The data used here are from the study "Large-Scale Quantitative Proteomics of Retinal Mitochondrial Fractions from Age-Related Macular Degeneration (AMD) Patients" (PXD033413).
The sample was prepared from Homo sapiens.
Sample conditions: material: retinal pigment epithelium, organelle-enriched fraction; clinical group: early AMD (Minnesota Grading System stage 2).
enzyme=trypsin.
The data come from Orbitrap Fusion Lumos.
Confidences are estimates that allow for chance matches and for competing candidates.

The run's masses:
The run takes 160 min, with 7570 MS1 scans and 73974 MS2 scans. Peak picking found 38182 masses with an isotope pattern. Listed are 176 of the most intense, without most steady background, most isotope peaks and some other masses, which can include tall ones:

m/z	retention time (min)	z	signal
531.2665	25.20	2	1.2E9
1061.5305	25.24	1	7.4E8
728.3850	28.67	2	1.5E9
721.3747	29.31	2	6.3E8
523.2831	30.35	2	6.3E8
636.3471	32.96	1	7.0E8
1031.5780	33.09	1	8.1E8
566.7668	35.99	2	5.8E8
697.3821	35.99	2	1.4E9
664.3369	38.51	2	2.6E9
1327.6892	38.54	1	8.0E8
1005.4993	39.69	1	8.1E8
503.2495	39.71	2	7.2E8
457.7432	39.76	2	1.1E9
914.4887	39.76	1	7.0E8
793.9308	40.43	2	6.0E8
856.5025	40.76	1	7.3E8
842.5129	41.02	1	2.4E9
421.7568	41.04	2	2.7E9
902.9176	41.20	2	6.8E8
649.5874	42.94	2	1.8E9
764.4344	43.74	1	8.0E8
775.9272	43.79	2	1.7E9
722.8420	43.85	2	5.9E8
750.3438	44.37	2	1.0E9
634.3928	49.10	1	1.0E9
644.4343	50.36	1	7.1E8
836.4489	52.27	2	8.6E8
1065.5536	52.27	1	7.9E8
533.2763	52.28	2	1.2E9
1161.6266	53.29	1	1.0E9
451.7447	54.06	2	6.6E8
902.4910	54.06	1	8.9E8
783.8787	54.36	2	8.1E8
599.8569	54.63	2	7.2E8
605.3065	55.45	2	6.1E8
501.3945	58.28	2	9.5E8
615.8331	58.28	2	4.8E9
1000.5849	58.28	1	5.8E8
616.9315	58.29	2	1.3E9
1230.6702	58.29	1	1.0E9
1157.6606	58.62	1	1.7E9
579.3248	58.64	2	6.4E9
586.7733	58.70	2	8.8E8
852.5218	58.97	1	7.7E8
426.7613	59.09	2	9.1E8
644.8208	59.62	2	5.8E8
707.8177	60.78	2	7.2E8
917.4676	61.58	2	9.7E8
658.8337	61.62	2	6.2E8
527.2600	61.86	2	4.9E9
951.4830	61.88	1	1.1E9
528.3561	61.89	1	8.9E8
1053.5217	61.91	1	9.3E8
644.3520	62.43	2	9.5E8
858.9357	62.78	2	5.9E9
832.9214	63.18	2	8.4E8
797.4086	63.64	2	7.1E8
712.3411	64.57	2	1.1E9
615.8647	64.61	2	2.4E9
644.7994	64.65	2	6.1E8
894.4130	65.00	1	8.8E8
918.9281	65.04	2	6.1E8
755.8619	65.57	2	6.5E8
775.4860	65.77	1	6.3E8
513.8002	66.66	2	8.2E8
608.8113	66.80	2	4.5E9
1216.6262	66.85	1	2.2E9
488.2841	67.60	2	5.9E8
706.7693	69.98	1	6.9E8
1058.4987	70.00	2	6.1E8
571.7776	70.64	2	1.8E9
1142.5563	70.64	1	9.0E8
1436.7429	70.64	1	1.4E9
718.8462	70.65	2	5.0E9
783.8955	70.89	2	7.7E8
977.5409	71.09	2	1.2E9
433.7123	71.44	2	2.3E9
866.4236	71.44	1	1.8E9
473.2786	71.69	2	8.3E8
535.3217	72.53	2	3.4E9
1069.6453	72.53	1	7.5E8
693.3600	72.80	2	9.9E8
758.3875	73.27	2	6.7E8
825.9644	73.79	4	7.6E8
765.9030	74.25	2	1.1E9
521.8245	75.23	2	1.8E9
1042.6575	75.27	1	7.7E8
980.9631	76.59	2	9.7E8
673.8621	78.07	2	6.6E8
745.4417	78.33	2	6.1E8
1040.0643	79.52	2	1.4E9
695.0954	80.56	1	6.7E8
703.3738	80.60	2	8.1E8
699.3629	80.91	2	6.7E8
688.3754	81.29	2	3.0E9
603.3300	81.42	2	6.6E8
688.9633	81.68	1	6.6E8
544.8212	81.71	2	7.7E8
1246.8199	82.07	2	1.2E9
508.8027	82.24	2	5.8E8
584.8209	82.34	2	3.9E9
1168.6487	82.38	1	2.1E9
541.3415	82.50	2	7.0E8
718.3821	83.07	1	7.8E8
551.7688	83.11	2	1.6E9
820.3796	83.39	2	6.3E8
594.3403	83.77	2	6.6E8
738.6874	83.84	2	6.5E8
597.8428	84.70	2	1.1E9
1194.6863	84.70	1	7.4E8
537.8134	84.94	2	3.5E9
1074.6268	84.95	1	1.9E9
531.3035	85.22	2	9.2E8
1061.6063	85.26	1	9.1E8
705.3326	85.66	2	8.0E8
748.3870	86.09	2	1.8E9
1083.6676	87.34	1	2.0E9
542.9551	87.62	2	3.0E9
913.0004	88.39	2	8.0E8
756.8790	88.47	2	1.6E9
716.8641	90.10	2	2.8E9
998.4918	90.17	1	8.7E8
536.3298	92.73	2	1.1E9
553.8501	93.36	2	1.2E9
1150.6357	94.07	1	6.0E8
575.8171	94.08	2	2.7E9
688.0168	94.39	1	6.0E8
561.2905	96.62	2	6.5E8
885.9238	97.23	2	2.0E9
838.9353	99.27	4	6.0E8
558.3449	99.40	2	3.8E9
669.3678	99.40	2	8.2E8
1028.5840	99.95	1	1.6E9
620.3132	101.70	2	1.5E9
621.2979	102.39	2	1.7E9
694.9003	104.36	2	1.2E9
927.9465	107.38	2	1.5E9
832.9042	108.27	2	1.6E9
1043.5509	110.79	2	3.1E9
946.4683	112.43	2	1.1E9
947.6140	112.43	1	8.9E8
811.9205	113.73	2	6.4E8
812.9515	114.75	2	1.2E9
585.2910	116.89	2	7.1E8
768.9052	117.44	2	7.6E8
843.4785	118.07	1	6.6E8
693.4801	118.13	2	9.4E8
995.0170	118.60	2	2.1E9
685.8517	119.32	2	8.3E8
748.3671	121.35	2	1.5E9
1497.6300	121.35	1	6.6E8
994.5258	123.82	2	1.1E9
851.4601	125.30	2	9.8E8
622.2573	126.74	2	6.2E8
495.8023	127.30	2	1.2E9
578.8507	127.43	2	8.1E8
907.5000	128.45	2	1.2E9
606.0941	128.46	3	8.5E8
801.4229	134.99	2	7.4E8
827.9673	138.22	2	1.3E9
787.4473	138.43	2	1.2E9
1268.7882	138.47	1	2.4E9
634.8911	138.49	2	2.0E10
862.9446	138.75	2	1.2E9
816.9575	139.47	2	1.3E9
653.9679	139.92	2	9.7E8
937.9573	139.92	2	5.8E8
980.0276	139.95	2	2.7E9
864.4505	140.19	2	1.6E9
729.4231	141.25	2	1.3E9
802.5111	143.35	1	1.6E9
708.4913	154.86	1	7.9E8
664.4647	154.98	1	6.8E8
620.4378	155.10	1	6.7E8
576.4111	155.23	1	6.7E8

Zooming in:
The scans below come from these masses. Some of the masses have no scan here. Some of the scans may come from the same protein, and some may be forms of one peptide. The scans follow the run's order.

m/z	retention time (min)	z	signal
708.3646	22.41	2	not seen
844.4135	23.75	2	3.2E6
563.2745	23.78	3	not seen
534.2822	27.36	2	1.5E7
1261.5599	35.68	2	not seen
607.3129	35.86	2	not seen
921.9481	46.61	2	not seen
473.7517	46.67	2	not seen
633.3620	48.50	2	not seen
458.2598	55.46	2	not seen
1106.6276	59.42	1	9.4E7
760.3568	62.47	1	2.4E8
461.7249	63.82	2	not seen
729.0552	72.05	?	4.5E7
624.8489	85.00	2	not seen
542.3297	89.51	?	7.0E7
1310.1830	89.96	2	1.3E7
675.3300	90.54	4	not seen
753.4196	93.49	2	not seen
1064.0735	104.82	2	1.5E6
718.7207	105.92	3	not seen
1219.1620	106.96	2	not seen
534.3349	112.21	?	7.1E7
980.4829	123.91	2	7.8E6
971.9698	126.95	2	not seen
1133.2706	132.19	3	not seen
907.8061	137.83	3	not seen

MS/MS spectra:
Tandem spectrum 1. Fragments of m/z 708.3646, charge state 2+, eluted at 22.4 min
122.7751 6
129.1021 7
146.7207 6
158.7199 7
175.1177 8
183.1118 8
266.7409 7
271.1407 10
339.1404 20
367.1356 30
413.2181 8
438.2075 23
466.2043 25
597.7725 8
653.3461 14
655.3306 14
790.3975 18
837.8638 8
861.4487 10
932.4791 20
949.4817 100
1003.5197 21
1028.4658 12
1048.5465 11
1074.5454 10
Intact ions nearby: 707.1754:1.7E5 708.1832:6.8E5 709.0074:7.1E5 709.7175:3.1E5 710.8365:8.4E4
Annotated peaks: 1003.52 (y10), 932.48 (y9), 790.40 (y7), 653.35 (y6), 861.45 (y8), 271.14 (b3), 1074.55 (y11), 175.12 (y1), 413.22 (b5)
Assignment: AAQAAAAAHAAQAHR
Confidence: 99%

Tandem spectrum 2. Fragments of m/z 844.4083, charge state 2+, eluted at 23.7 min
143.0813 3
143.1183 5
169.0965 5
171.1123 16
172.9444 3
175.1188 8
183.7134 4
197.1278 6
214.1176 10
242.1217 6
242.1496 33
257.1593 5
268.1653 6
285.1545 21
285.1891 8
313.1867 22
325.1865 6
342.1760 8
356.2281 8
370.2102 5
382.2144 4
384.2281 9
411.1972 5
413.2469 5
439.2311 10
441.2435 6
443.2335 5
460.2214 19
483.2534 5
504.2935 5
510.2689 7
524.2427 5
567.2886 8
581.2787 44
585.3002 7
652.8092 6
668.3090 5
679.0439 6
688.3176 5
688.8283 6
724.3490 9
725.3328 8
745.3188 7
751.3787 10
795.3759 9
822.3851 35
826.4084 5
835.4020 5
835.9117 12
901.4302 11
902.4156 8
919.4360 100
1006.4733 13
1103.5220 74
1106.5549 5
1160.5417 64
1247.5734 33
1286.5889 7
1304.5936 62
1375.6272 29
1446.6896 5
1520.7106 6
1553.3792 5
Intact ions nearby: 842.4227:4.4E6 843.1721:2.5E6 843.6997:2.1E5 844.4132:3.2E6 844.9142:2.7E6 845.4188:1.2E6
Annotated peaks: 919.44 (y9), 1103.52 (y11), 1160.54 (y12), 1304.59 (y14), 581.28 (y5), 822.39 (y8), 1247.57 (y13), 242.15 (b3), 1375.63 (y15), 313.19 (b4), 285.15 (int(AAAA)), 460.22 (y9^2), 171.11 (b2), 1006.47 (y10), 901.43 (y9-18), 214.12 (int(AAA)), 751.38 (b10-18), 384.23 (b5), 725.33 (y7), 175.12 (y1), 356.23 (a5), 285.19 (a4), 567.29 (b8-18), 902.42 (y9-17), 585.30 (b8), 510.27 (b7-18), 1286.59 (y14-18), 652.81 (y14^2), 441.24 (b6), 835.40 (prec-18^2), 688.32 (y15^2), 413.25 (a6), 143.12 (a2), 668.31 (y6), 143.08 (int(AA))
Assignment: VAAAAGSGPSPPGSPGHDR
Confidence: 99%

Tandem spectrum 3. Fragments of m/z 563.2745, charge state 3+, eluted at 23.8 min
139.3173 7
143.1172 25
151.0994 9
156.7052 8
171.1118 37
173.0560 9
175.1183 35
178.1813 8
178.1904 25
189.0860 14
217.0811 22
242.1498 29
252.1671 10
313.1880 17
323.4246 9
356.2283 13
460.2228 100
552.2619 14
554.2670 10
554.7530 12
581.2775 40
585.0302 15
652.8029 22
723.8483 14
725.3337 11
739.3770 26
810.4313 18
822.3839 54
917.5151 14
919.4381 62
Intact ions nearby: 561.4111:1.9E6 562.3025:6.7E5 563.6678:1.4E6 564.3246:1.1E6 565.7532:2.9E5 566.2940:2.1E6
Same neutral mass as scan 2, at another charge and at about the same time. Recurring here: scan 2's b4, y1, y5, y7, y8, y9, y9^2 and y14^2.
Annotated peaks: 460.22 (y9^2), 919.44 (y9), 822.38 (y8), 581.28 (y5), 171.11 (b2), 175.12 (y1), 242.15 (b3), 143.12 (a2), 652.80 (y14^2), 313.19 (b4), 552.26 (y11^2), 723.85 (y16^2), 725.33 (y7)
Assignment: VAAAAGSGPSPPGSPGHDR
Confidence: 99%

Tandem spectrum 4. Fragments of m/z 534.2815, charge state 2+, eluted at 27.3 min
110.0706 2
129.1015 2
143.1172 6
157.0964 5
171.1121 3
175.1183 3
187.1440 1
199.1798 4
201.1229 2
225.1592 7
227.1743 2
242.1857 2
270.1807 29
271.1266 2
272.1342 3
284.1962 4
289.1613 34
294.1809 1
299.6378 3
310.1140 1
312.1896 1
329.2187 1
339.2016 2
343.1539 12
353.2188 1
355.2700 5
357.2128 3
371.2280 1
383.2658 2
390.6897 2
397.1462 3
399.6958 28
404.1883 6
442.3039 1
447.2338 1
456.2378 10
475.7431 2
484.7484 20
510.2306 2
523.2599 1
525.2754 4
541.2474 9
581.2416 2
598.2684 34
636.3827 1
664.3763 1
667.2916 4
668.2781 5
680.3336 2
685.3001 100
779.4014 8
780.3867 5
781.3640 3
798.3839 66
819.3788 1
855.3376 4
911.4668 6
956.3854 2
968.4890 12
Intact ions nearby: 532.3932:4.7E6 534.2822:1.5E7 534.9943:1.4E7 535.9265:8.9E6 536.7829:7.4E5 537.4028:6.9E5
Annotated peaks: 685.30 (y6), 798.38 (y7), 289.16 (y2), 598.27 (y5), 270.18 (b3), 399.70 (y7^2), 484.75 (y9^2), 968.49 (y9), 343.15 (y6^2), 456.24 (y8^2), 541.25 (y4), 779.40 (b8), 404.19 (y3), 911.47 (y8), 143.12 (int(GI-28)), 157.10 (b2), 355.27 (a4), 668.28 (y6-17), 199.18 (int(IL-28)), 667.29 (y6-18), 525.28 (prec-18^2), 284.20 (int(GIL)), 175.12 (y1), 299.64 (y5^2), 397.15 (int(SGHD)), 781.36 (y7-17), 171.11 (int(GI)), 272.13 (y2-17), 390.69 (y7-18^2), 129.10 (a2), 227.17 (int(IL)), 383.27 (b4), 201.12 (int(LS)), 581.24 (y5-17), 475.74 (y9-18^2), 242.19 (a3), 110.07 (immonium H), 371.23 (int(GILS)), 310.11 (int(GHD)), 664.38 (b7), 636.38 (a7)
Assignment: VGILSGHDNR
Confidence: 99%

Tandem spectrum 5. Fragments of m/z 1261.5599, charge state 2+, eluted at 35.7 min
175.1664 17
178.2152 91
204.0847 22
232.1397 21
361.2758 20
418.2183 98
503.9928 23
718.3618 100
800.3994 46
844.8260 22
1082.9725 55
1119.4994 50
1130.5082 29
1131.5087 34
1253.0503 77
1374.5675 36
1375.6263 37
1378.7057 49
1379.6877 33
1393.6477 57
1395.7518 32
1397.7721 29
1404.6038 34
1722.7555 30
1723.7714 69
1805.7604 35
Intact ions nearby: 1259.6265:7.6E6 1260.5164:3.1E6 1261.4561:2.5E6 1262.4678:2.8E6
Annotated peaks: 718.36 (y6), 418.22 (y3), 1253.05 (prec-17^2), 800.40 (b7), 1131.51 (b10 isotope), 1130.51 (b10), 232.14 (y2)
Assignment: KTEPSAWSQDTGDANTN(deam)GKDWGR
Confidence: 65%

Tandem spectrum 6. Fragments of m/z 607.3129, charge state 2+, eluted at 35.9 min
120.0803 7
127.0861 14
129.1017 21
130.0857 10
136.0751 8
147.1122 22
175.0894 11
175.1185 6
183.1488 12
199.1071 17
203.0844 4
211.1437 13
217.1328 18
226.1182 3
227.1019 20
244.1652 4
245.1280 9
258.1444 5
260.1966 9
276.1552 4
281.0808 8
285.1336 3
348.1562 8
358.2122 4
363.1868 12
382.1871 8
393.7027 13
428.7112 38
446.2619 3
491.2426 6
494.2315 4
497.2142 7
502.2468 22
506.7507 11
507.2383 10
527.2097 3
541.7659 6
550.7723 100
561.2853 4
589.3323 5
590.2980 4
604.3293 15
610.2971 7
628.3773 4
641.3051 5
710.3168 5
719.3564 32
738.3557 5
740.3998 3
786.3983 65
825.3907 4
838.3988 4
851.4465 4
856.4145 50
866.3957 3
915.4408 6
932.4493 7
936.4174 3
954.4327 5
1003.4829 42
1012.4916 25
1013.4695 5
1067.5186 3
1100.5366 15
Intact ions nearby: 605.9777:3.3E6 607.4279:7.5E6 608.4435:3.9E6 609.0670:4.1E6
Annotated peaks: 550.77 (y9^2), 856.41 (y7), 1003.48 (y8), 428.71 (y7^2), 719.36 (y6), 147.11 (y1), 502.25 (y8^2), 129.10 (y1-18), 217.13 (int(PF-28)), 1100.54 (y9), 604.33 (y5), 211.14 (b2), 183.15 (a2), 363.19 (y3), 130.09 (y1-17), 245.13 (int(PF)), 382.19 (int(PFH)), 497.21 (int(PFHD)), 610.30 (b5), 120.08 (immonium F), 541.77 (y9-18^2), 491.24 (y4), 738.36 (int(PFHDLQ)), 258.14 (y2-18), 838.40 (y7-18), 276.16 (y2), 494.23 (int(HDLQ)), 358.21 (b3), 851.45 (b7), 1067.52 (b9), 285.13 (int(FH))
Assignment: IPFHDLQSEK
Confidence: 99%
Likely interfering peptide: AMPEPQDGELK, charge 2, m/z 607.79; its peaks: 203.08 (b2), 260.20 (y2), 446.26 (y4), 561.29 (y5), 786.40 (y7), 915.44 (y8), 1012.49 (y9)

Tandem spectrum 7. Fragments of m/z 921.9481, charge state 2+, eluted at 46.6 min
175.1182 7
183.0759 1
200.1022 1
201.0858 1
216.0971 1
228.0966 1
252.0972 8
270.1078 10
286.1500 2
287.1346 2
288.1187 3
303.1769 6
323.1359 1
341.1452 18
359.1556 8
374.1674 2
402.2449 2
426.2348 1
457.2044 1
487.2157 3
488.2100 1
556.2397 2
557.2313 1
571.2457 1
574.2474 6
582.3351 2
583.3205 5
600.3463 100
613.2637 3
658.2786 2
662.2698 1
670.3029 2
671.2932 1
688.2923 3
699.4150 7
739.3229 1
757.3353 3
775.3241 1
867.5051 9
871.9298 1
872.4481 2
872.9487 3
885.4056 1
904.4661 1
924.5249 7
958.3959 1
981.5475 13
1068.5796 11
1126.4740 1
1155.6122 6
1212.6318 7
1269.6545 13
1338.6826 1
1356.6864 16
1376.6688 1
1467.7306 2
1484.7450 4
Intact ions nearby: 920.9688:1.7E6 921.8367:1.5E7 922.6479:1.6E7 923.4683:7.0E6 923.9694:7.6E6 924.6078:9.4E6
Annotated peaks: 600.35 (y5), 341.15 (b4-18), 1356.69 (y15), 1269.65 (y14), 981.55 (y10), 1068.58 (y11), 270.11 (b3-18), 867.51 (y8), 359.16 (b4), 1212.63 (y13), 924.52 (y9), 699.42 (y6), 175.12 (y1), 303.18 (y2), 574.25 (b6), 1155.61 (y12), 583.32 (y5-17), 1484.75 (y16), 688.29 (b8), 613.26 (b7-18), 288.12 (b3), 487.22 (b5), 402.24 (y3), 287.13 (int(SAQ)), 374.17 (int(SSAQ)), 1467.73 (y16-17), 582.34 (y5-18), 286.15 (y2-17), 556.24 (b6-18), 775.32 (b9), 426.23 (int(PTVQ)), 1338.68 (y15-18), 1126.47 (b14-18), 216.10 (int(QS)), 200.10 (int(AQ)), 201.09 (b2), 183.08 (b2-18)
Assignment: (ac)-ASSAQSGGSSGGPAVPTVQR
Confidence: 99%

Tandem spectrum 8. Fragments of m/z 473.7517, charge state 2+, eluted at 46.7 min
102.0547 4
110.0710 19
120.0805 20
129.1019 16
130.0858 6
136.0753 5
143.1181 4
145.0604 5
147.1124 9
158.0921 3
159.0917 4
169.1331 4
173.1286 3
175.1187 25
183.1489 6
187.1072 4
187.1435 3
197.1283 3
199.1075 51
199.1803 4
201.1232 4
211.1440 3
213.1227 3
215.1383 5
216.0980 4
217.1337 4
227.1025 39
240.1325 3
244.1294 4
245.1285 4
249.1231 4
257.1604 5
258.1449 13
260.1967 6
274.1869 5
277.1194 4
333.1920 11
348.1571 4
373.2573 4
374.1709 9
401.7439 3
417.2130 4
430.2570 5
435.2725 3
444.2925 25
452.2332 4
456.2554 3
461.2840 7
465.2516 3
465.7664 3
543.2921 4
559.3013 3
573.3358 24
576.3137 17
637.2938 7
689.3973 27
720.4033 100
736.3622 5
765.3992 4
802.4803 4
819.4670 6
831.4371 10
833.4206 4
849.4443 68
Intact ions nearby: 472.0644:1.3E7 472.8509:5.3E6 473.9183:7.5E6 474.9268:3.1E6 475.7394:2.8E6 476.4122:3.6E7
Annotated peaks: 720.40 (y6), 849.44 (y7), 199.11 (a2), 227.10 (b2), 175.12 (y1), 444.29 (y4), 573.34 (y5), 120.08 (immonium F), 831.44 (y7-18), 374.17 (b3), 257.16 (y2-17), 274.19 (y2), 277.12 (int(EF)), 373.26 (y3), 102.05 (immonium E), 348.16 (int(FEA)), 249.12 (int(EF-28)), 158.09 (y1-17)
Assignment: PEFEAVVR
Confidence: 99%

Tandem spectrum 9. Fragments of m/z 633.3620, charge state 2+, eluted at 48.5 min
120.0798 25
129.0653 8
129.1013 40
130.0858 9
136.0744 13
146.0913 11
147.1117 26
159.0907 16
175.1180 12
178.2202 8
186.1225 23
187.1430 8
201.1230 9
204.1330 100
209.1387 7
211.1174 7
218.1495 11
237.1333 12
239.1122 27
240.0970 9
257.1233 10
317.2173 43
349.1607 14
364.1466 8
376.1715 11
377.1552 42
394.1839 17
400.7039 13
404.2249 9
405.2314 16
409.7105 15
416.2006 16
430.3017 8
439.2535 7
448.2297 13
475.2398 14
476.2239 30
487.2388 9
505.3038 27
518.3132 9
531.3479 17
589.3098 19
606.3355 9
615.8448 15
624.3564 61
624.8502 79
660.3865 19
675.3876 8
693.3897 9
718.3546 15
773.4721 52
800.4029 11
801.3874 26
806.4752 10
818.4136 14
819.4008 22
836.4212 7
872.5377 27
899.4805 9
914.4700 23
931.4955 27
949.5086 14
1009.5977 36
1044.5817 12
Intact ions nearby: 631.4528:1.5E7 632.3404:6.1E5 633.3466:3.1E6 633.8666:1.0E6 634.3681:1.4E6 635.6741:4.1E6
Annotated peaks: 204.13 (y2), 624.85 (prec-17^2), 624.36 (prec-18^2), 773.47 (y7), 317.22 (y3), 377.16 (b3-17), 129.10 (y1-18), 1009.60 (y9), 476.22 (b4-17), 505.30 (y9^2), 239.11 (b2-18), 931.50 (b8-18), 872.54 (y8), 147.11 (y1), 186.12 (y2-18), 819.40 (b7-17), 589.31 (b5-17), 660.39 (y6), 531.35 (y5), 394.18 (b3), 409.71 (b7-18^2), 718.35 (b6-17), 818.41 (b7-18), 949.51 (b8), 475.24 (b4-18), 237.13 (int(HV)), 1044.58 (b9-18), 376.17 (b3-18), 257.12 (b2), 130.09 (y1-17), 240.10 (b2-17), 606.34 (b5), 430.30 (y4), 836.42 (b7), 209.14 (int(HV-28))
Assignment: QQHVIETLIGK
Confidence: 99%

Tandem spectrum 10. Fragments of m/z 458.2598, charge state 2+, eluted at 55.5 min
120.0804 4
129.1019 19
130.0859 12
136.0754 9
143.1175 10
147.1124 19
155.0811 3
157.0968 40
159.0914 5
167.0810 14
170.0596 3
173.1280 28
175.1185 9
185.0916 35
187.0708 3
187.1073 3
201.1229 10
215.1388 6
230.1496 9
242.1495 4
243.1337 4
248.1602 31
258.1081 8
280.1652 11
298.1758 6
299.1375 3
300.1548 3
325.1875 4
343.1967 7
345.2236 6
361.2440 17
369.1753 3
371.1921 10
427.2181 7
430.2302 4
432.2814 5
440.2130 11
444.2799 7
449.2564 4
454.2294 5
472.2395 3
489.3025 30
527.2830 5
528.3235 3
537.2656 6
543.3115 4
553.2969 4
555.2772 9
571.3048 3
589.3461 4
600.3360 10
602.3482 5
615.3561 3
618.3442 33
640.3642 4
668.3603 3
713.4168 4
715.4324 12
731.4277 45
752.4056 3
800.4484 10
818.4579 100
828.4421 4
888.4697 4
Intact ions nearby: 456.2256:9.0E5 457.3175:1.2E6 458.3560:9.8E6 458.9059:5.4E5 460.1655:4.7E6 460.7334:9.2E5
Annotated peaks: 147.11 (y1), 129.10 (y1-18), 130.09 (y1-17), 371.19 (b4), 343.20 (a4), 444.28 (y4), 602.35 (y6), 454.23 (b5-18), 449.26 (prec-18^2), 472.24 (b5)
Assignment: ALEGTLPSK
Confidence: 70%

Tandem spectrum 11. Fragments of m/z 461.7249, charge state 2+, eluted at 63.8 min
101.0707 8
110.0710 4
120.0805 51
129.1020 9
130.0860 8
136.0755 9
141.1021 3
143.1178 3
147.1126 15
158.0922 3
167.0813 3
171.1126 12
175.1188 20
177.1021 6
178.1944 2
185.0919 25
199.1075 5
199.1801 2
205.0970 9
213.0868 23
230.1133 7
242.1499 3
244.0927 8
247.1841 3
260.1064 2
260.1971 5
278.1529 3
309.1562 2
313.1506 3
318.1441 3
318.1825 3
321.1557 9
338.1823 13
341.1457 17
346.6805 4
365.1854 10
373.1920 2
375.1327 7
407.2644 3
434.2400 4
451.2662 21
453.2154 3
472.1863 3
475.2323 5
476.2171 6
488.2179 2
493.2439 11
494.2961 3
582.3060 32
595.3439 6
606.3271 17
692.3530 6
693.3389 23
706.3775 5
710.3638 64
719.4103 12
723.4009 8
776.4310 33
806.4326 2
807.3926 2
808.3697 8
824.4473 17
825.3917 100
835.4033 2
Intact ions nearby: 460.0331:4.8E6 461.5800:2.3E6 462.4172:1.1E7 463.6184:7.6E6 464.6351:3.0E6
Annotated peaks: 825.39 (y6), 710.36 (y5), 582.31 (y4), 185.09 (a2), 213.09 (b2), 693.34 (y5-17), 451.27 (y3), 175.12 (y1), 341.15 (b3), 338.18 (y2), 321.16 (y2-17), 136.08 (immonium Y), 244.09 (int(DQ)), 808.37 (y6-17), 101.07 (immonium Q), 375.13 (int(DQM)), 434.24 (y3-17), 313.15 (a3), 158.09 (y1-17), 453.22 (prec-17^2), 472.19 (b4), 488.22 (int(DQML)), 260.11 (int(QM)), 373.19 (int(QML))
Assignment: PDQMLYR
Confidence: 99%

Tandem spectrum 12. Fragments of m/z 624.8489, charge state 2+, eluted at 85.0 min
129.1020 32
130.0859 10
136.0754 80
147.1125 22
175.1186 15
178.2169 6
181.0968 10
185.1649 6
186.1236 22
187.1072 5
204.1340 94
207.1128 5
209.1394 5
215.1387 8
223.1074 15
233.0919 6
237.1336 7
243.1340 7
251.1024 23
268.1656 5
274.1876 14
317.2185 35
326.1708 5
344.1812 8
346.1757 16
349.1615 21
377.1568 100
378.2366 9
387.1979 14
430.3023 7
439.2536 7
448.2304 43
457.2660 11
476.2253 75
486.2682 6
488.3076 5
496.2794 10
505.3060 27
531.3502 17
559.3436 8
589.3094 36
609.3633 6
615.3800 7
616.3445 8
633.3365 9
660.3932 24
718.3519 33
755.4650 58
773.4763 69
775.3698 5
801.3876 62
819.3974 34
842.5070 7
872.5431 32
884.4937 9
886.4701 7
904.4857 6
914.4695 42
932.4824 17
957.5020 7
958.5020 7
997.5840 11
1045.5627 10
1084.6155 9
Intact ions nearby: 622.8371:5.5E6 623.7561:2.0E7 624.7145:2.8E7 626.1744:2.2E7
Against scan 9, the neutral mass is about 17.03 Da lighter. The peaks in common include scan 9's y2, y3, y4, y5, y6, y7, y8 and y9^2. Shifted by that mass: that scan's b3 to 377.16, b5 to 589.31, b7 to 819.40, b8 to 932.48.
Annotated peaks: 377.16 (b3), 204.13 (y2), 476.23 (b4), 773.48 (y7), 801.39 (b7-18), 755.47 (y7-18), 448.23 (a4), 914.47 (b8-18), 589.31 (b5), 317.22 (y3), 819.40 (b7), 718.35 (b6), 872.54 (y8), 129.10 (y1-18), 505.31 (y9^2), 660.39 (y6), 186.12 (y2-18), 147.11 (y1), 349.16 (a3), 932.48 (b8), 531.35 (y5), 457.27 (int(IETL)), 130.09 (y1-17), 1045.56 (b9), 378.24 (y7-18^2), 344.18 (int(IET)), 215.14 (int(TL)), 243.13 (int(IE)), 430.30 (y4), 237.13 (int(HV)), 904.49 (a8), 326.17 (int(IET-18)), 187.11 (y2-17), 209.14 (int(HV-28))
Assignment: (pyro)-QQHVIETLIGK
Confidence: 99%

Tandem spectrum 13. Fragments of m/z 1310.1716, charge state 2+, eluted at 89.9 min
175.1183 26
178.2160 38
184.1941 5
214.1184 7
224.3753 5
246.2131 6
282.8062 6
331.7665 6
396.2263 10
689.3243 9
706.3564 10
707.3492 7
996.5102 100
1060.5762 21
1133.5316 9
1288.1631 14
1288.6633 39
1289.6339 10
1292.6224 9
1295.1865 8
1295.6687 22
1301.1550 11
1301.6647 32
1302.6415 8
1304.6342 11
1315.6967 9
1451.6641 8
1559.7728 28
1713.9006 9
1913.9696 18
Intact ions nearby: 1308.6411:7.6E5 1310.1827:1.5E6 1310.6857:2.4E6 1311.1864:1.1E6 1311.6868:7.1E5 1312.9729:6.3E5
Annotated peaks: 996.51 (y18^2), 1301.66 (prec-17^2), 1559.77 (y15), 175.12 (y1), 1060.58 (b9), 1913.97 (b18), 1304.63 (y12), 1301.16 (prec-18^2), 706.36 (y6), 396.23 (b4-18), 1713.90 (b16), 1315.70 (b12), 689.32 (y6-17), 214.12 (b2)
Assignment: VNVTVDYIRPASPATETVPAFSER
Confidence: 90%

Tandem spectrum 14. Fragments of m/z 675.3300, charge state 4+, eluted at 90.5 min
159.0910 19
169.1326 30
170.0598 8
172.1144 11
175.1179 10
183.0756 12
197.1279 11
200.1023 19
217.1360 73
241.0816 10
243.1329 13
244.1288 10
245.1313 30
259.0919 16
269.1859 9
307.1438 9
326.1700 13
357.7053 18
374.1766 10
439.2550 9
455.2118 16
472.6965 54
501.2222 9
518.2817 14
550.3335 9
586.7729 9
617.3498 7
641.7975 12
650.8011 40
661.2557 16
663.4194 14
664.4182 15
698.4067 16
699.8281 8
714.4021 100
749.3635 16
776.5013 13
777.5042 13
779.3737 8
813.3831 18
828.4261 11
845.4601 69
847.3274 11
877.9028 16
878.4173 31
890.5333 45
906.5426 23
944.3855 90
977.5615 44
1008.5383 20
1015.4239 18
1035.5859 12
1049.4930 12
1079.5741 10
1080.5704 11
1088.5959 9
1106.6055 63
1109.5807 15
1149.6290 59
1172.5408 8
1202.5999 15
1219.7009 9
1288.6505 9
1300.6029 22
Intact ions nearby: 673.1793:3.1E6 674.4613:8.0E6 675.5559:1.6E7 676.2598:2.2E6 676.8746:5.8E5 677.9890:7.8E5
Annotated peaks: 714.40 (y6), 650.80 (b10^2), 1300.60 (b10), 159.09 (immonium W), 357.71 (y6^2), 813.38 (b13^2), 877.90 (b14^2), 455.21 (int(PVEE)), 1202.60 (y10), 518.28 (y4), 326.17 (int(PVE)), 641.80 (b10-18^2), 439.26 (int(PVLE)), 586.77 (b9^2), 1172.54 (b9), 617.35 (y5)
Assignment: EKVWAHYEEQPVEEVMPVLEEK
Confidence: 90%

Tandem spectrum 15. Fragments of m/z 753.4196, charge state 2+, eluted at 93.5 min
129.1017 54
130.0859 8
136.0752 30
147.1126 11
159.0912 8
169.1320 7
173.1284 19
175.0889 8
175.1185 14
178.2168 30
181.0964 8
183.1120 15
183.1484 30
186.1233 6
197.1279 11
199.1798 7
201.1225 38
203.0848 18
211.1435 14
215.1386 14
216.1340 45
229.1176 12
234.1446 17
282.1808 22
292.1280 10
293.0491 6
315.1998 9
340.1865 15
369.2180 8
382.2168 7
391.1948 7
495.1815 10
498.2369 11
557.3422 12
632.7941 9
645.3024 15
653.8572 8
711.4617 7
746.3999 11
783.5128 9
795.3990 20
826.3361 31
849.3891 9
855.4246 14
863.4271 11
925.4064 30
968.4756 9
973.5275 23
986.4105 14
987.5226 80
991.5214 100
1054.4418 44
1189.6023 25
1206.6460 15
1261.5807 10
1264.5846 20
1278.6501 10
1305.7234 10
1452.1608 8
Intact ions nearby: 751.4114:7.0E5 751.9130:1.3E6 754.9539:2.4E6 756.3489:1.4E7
Annotated peaks: 991.52 (y8), 129.10 (y1-18), 216.13 (y2-18), 201.12 (b2), 282.18 (b3-18), 795.40 (y6), 173.13 (a2), 234.14 (y2), 183.11 (b2-18), 645.30 (int(PVWDF)), 1206.65 (y10), 498.24 (int(PVWD)), 147.11 (y1), 1305.72 (y11), 315.20 (int(VSK)), 159.09 (immonium W), 130.09 (y1-17)
Assignment: VTVSKPVWDFLSK
Confidence: 99%
Likely interfering peptide: ELPIEVTMVC(cam)C(cam)R, charge 2, m/z 753.86; its peaks: 175.12 (y1), 340.19 (b3), 495.18 (y3), 826.34 (y6), 925.41 (y7), 1054.44 (y8), 1264.58 (y10)

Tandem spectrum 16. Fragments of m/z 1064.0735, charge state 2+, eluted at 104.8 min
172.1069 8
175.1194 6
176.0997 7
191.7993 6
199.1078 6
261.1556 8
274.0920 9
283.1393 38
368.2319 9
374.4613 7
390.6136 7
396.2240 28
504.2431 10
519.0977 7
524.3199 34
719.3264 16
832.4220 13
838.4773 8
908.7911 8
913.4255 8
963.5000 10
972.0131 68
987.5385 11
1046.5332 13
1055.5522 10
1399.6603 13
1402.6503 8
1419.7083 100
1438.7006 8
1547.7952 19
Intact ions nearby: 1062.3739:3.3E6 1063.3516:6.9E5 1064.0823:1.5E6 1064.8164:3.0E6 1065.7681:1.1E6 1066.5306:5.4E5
Annotated peaks: 1419.71 (y13), 972.01 (y18^2), 283.14 (int(PGQ)), 524.32 (int(PGQLK)), 396.22 (int(LPGQ)), 1547.80 (y14), 719.33 (y7), 1046.53 (y10), 832.42 (y8), 504.24 (y5), 1055.55 (prec-17^2), 963.50 (y18-17^2), 261.16 (y3)
Assignment: ALPGQLKPFETLLSQN(deam)QGGK
Confidence: 60%
Next best: ALPGQLKPFETLLSQNQ(deam)GGK, 25%
The fragments leave the site open.

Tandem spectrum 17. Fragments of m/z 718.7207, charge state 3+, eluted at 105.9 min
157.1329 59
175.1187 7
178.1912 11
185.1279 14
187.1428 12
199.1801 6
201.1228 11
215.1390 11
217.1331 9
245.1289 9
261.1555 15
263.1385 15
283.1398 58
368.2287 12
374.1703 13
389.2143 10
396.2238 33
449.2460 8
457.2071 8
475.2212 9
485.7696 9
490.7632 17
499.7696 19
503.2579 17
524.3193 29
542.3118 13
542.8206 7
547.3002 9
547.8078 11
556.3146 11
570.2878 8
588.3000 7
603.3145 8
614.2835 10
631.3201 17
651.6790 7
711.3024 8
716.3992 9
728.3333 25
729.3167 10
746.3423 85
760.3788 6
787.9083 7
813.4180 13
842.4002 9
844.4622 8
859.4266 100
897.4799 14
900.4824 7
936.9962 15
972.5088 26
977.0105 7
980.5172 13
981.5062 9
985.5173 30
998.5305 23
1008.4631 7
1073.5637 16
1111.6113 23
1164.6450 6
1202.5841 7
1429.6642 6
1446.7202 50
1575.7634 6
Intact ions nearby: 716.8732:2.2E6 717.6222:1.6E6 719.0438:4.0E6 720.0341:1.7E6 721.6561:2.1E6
Annotated peaks: 859.43 (y8), 746.34 (y7), 157.13 (a2), 283.14 (int(PGQ)), 1446.72 (y13), 396.22 (int(LPGQ)), 985.52 (y18^2), 524.32 (int(PGQLK)), 972.51 (y9), 728.33 (y7-18), 503.26 (y5), 631.32 (y6), 1073.56 (y10), 261.16 (y3), 937.00 (y17^2), 185.13 (b2), 374.17 (int(PFE)), 187.14 (int(TL-28)), 215.14 (int(TL)), 614.28 (y6-17), 389.21 (y4), 729.32 (y7-17), 217.13 (int(PF-28)), 245.13 (int(PF)), 475.22 (int(PFET)), 842.40 (y8-17), 844.46 (y15^2), 449.25 (b5-18), 1202.58 (y11), 588.30 (int(PFETL)), 787.91 (y14^2), 977.01 (y18-17^2), 1164.65 (b11-18)
Assignment: ALPGQLKPFETLLS(fo)QNQGGK
Confidence: 90%

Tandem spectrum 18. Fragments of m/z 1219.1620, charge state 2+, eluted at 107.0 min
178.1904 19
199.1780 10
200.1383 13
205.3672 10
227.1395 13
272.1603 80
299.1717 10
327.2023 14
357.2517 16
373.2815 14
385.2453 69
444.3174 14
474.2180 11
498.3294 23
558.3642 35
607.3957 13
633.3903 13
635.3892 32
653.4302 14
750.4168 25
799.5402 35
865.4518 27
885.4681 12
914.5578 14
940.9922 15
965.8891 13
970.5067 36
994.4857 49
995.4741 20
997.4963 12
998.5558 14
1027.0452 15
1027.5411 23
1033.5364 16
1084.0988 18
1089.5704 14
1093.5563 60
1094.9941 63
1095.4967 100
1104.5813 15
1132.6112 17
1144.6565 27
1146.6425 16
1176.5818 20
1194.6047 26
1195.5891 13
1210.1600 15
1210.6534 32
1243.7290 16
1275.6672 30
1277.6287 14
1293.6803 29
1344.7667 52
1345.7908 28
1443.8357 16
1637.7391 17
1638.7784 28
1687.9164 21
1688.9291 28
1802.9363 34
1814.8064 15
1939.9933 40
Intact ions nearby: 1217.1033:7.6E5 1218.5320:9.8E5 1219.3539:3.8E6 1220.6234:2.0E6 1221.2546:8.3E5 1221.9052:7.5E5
Annotated peaks: 272.16 (b3), 385.25 (b4), 1093.56 (b10), 1344.77 (y12), 994.49 (b9), 1939.99 (y17), 970.51 (y17^2), 799.54 (y7), 558.36 (y5), 1802.94 (y16), 1210.65 (prec-17^2), 635.39 (b6), 1275.67 (b12-18), 1293.68 (b12), 1688.93 (y15 isotope), 1638.78 (b15), 865.45 (b8), 1144.66 (y10), 1194.60 (b11), 750.42 (b7), 1027.54 (y18^2 isotope), 498.33 (b5), 1687.92 (y15), 1176.58 (b11-18), 1443.84 (y13), 357.25 (a4), 1243.73 (y11), 1210.16 (prec-18^2), 1027.05 (y18^2), 444.32 (y4), 373.28 (y3), 914.56 (y8), 1089.57 (b20^2), 607.40 (a6), 997.50 (b18^2), 474.22 (int(TEDK)), 299.17 (int(INA))
Assignment: SALILHDDEVTVTEDKINALIK
Confidence: 99%

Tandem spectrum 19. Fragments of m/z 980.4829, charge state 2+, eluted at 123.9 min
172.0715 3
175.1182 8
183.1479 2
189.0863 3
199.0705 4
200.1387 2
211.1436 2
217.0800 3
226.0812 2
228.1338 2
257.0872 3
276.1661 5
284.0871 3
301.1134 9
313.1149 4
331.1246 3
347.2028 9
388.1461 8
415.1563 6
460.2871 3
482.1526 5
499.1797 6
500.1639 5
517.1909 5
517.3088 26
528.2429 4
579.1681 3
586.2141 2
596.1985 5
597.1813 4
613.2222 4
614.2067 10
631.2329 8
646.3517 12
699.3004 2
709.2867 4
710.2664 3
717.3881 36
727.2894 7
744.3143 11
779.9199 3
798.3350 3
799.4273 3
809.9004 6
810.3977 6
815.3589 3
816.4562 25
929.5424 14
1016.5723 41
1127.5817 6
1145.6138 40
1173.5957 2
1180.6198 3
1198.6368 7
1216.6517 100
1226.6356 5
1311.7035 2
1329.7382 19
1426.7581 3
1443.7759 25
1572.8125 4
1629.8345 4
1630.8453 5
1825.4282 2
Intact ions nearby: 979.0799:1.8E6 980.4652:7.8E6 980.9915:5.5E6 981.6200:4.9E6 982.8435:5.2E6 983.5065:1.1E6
Annotated peaks: 1216.65 (y12), 1016.57 (y10), 1145.61 (y11), 717.39 (y7), 517.31 (y5), 816.46 (y8), 1443.78 (y14), 1329.74 (y13), 929.54 (y9), 646.35 (y6), 744.31 (b7), 614.21 (b6-17), 347.20 (y3), 301.11 (int(NGE)), 388.15 (b4), 175.12 (y1), 631.23 (b6), 727.29 (b7-17), 1198.64 (y12-18), 499.18 (b5-18), 415.16 (int(NGEN)), 517.19 (b5), 500.16 (b5-17), 276.17 (y2), 1630.85 (y16 isotope), 1572.81 (y15), 199.07 (b2-18), 313.11 (b3-18), 1629.83 (y16), 613.22 (b6-18), 1426.76 (y14-17), 331.12 (b3), 460.29 (y4), 172.07 (int(NG)), 815.36 (b8), 799.43 (y8-17), 189.09 (a2), 217.08 (b2), 200.14 (int(NI-28)), 228.13 (int(NI))
Assignment: DTNGENIAESLVAEGLATR
Confidence: 99%

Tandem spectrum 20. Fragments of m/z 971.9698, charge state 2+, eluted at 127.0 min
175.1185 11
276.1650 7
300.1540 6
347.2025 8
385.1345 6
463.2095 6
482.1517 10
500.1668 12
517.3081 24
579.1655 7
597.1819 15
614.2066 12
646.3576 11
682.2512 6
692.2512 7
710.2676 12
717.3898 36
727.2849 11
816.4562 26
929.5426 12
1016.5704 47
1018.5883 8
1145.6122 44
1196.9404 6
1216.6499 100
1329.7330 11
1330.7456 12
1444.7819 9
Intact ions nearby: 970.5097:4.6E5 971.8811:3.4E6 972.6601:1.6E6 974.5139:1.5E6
Compared with scan 19, this peptide measures about 17.03 Da lighter. The peaks in common include scan 19's y5, y7, y8, y9, y10, y11, y12 and y13. Moved by the same mass: scan 19's b6 to 614.21, b7 to 727.28.
Annotated peaks: 1216.65 (y12), 1016.57 (y10), 1145.61 (y11), 717.39 (y7), 816.46 (y8), 517.31 (y5), 597.18 (b6-17), 710.27 (b7-17), 1330.75 (y13 isotope), 929.54 (y9), 614.21 (b6), 1329.73 (y13), 175.12 (y1), 727.28 (b7), 482.15 (b5-18), 347.20 (y3), 276.17 (y2), 300.15 (int(VAE)), 385.13 (int(TN(-nh3)GE))
Assignment: DTN(-nh3)GENIAESLVAEGLATR
Confidence: 65%

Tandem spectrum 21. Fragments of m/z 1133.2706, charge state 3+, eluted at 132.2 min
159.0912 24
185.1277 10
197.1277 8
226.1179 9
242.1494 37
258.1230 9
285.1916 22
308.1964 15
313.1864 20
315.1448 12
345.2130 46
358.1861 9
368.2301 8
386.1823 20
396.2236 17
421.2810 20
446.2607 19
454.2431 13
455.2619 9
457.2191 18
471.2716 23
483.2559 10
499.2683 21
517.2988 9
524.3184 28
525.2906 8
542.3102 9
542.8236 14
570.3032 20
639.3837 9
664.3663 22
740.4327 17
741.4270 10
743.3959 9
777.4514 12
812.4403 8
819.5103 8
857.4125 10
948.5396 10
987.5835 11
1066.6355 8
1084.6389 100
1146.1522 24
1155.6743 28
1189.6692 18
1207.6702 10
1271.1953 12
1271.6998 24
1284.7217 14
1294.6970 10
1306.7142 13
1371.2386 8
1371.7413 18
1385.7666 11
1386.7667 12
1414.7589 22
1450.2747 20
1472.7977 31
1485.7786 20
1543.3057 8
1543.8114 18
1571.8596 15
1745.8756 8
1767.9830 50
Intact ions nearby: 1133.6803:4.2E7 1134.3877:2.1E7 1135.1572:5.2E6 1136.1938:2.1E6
Annotated peaks: 1084.64 (y10), 1767.98 (y17), 345.21 (y3), 242.15 (b3), 1472.80 (y14), 524.32 (int(PQGLK)), 1155.67 (y11), 1146.15 (y22^2), 1271.70 (y24^2 isotope), 159.09 (immonium W), 471.27 (a5), 1414.76 (y27^2), 664.37 (y6), 285.19 (a4), 499.27 (b5), 570.30 (b6), 386.18 (int(AGAW)), 1450.27 (y28^2), 421.28 (int(PPII)), 313.19 (b4), 446.26 (y4), 1189.67 (y23^2), 1371.74 (y26^2 isotope), 1543.81 (y29^2 isotope), 396.22 (int(PQGL)), 308.20 (int(PPI)), 1571.86 (y15), 542.82 (y10^2), 1284.72 (y12), 1306.71 (y25^2), 315.14 (int(GAW)), 1271.20 (y24^2), 1386.77 (y13 isotope), 777.45 (y7), 987.58 (y9), 1385.77 (y13), 857.41 (b9), 948.54 (y18^2), 185.13 (b2), 258.12 (int(AW)), 542.31 (a6), 226.12 (int(PQ)), 517.30 (y5), 639.38 (int(PPIIFA)), 1371.24 (y26^2), 1543.31 (y29^2), 1066.64 (y10-18), 197.13 (int(PV))
Assignment: LAGAWASEAYSPQGLKPVVSTEAPPIIFATPTK
Confidence: 99%

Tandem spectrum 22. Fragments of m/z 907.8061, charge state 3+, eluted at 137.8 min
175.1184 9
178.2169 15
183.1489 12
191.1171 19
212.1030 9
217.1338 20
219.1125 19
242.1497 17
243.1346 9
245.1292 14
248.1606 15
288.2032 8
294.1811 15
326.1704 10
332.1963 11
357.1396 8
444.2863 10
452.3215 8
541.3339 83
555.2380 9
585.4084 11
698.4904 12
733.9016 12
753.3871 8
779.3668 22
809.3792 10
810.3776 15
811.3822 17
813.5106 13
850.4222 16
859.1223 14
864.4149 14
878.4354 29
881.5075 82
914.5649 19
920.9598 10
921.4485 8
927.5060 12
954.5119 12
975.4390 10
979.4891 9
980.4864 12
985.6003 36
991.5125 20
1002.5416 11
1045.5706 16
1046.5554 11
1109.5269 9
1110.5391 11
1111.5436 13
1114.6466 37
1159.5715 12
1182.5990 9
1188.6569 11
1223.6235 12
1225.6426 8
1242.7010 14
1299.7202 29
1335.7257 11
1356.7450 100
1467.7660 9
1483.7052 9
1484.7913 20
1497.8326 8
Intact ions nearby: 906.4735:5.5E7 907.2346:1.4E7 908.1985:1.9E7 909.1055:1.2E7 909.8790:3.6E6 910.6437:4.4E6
Annotated peaks: 541.33 (y5), 881.51 (y9), 1114.65 (y11-17), 217.13 (a2), 294.18 (int(PPV)), 248.16 (y2), 245.13 (b2), 864.41 (b15^2), 1335.73 (y13), 1188.66 (y12), 326.17 (int(PLD)), 920.96 (b16^2), 975.44 (b8), 444.29 (y4), 555.24 (int(PLDND)), 1182.60 (y22^2)
Assignment: FPLDNDLC(cam)IAVQFGHLPATAPPVTK
Confidence: 90%

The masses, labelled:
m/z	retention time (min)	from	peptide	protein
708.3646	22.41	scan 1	AAQAAAAAHAAQAHR	PI4K2A
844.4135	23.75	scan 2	VAAAAGSGPSPPGSPGHDR	PI4K2A
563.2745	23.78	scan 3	VAAAAGSGPSPPGSPGHDR	PI4K2A
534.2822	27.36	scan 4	VGILSGHDNR	GNB3
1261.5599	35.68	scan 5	KTEPSAWSQDTGDANTN(deam)GKDWGR (uncertain)	MTDH, if the peptide is right
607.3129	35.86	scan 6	IPFHDLQSEK	RDH12
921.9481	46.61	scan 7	(ac)-ASSAQSGGSSGGPAVPTVQR	SND1
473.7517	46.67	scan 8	PEFEAVVR	PI4K2A
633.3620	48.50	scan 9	QQHVIETLIGK	CCT5
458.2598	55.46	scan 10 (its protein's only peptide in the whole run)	ALEGTLPSK (uncertain)	ZNF469, if the peptide is right (rests on one peptide)
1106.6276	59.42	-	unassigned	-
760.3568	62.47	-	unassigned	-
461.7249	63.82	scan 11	PDQMLYR	COX7A2L
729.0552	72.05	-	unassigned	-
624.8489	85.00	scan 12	(pyro)-QQHVIETLIGK	CCT5
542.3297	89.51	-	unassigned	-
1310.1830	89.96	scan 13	VNVTVDYIRPASPATETVPAFSER	SND1
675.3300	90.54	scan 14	EKVWAHYEEQPVEEVMPVLEEK	SND1
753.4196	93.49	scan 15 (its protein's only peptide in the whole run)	VTVSKPVWDFLSK	DTX3 (rests on one peptide)
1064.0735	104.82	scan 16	ALPGQLKPFETLLSQN(deam)QGGK (site uncertain)	GSTP1
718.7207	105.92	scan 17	ALPGQLKPFETLLS(fo)QNQGGK	GSTP1
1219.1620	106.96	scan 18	SALILHDDEVTVTEDKINALIK	RPLP1
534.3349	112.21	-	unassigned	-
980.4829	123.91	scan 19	DTNGENIAESLVAEGLATR	SND1
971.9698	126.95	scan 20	DTN(-nh3)GENIAESLVAEGLATR (uncertain)	SND1, if the peptide is right
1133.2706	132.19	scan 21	LAGAWASEAYSPQGLKPVVSTEAPPIIFATPTK	COX7A2L
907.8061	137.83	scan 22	FPLDNDLC(cam)IAVQFGHLPATAPPVTK	SFRP5

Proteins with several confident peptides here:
- Scans 1, 2, 3 and 8: 3 peptides of Phosphatidylinositol 4-kinase type 2-alpha (PI4K2A, Q9BTU6). These scans cover residues 38-56, 85-99 and 108-115 of its 479 residues.
- Scans 7, 13, 14 and 19: 4 peptides of Staphylococcal nuclease domain-containing protein 1 (SND1, Q7KZF4). These scans cover residues 2-21, 117-135, 415-438 and 655-676 of its 910 residues. Scan 20 may belong here too.
- Scans 11 and 21: 2 peptides of Cytochrome c oxidase subunit 7A2-like, mitochondrial (COX7A2L, O14548). These scans cover residues 12-44 and 82-88 of its 114 residues.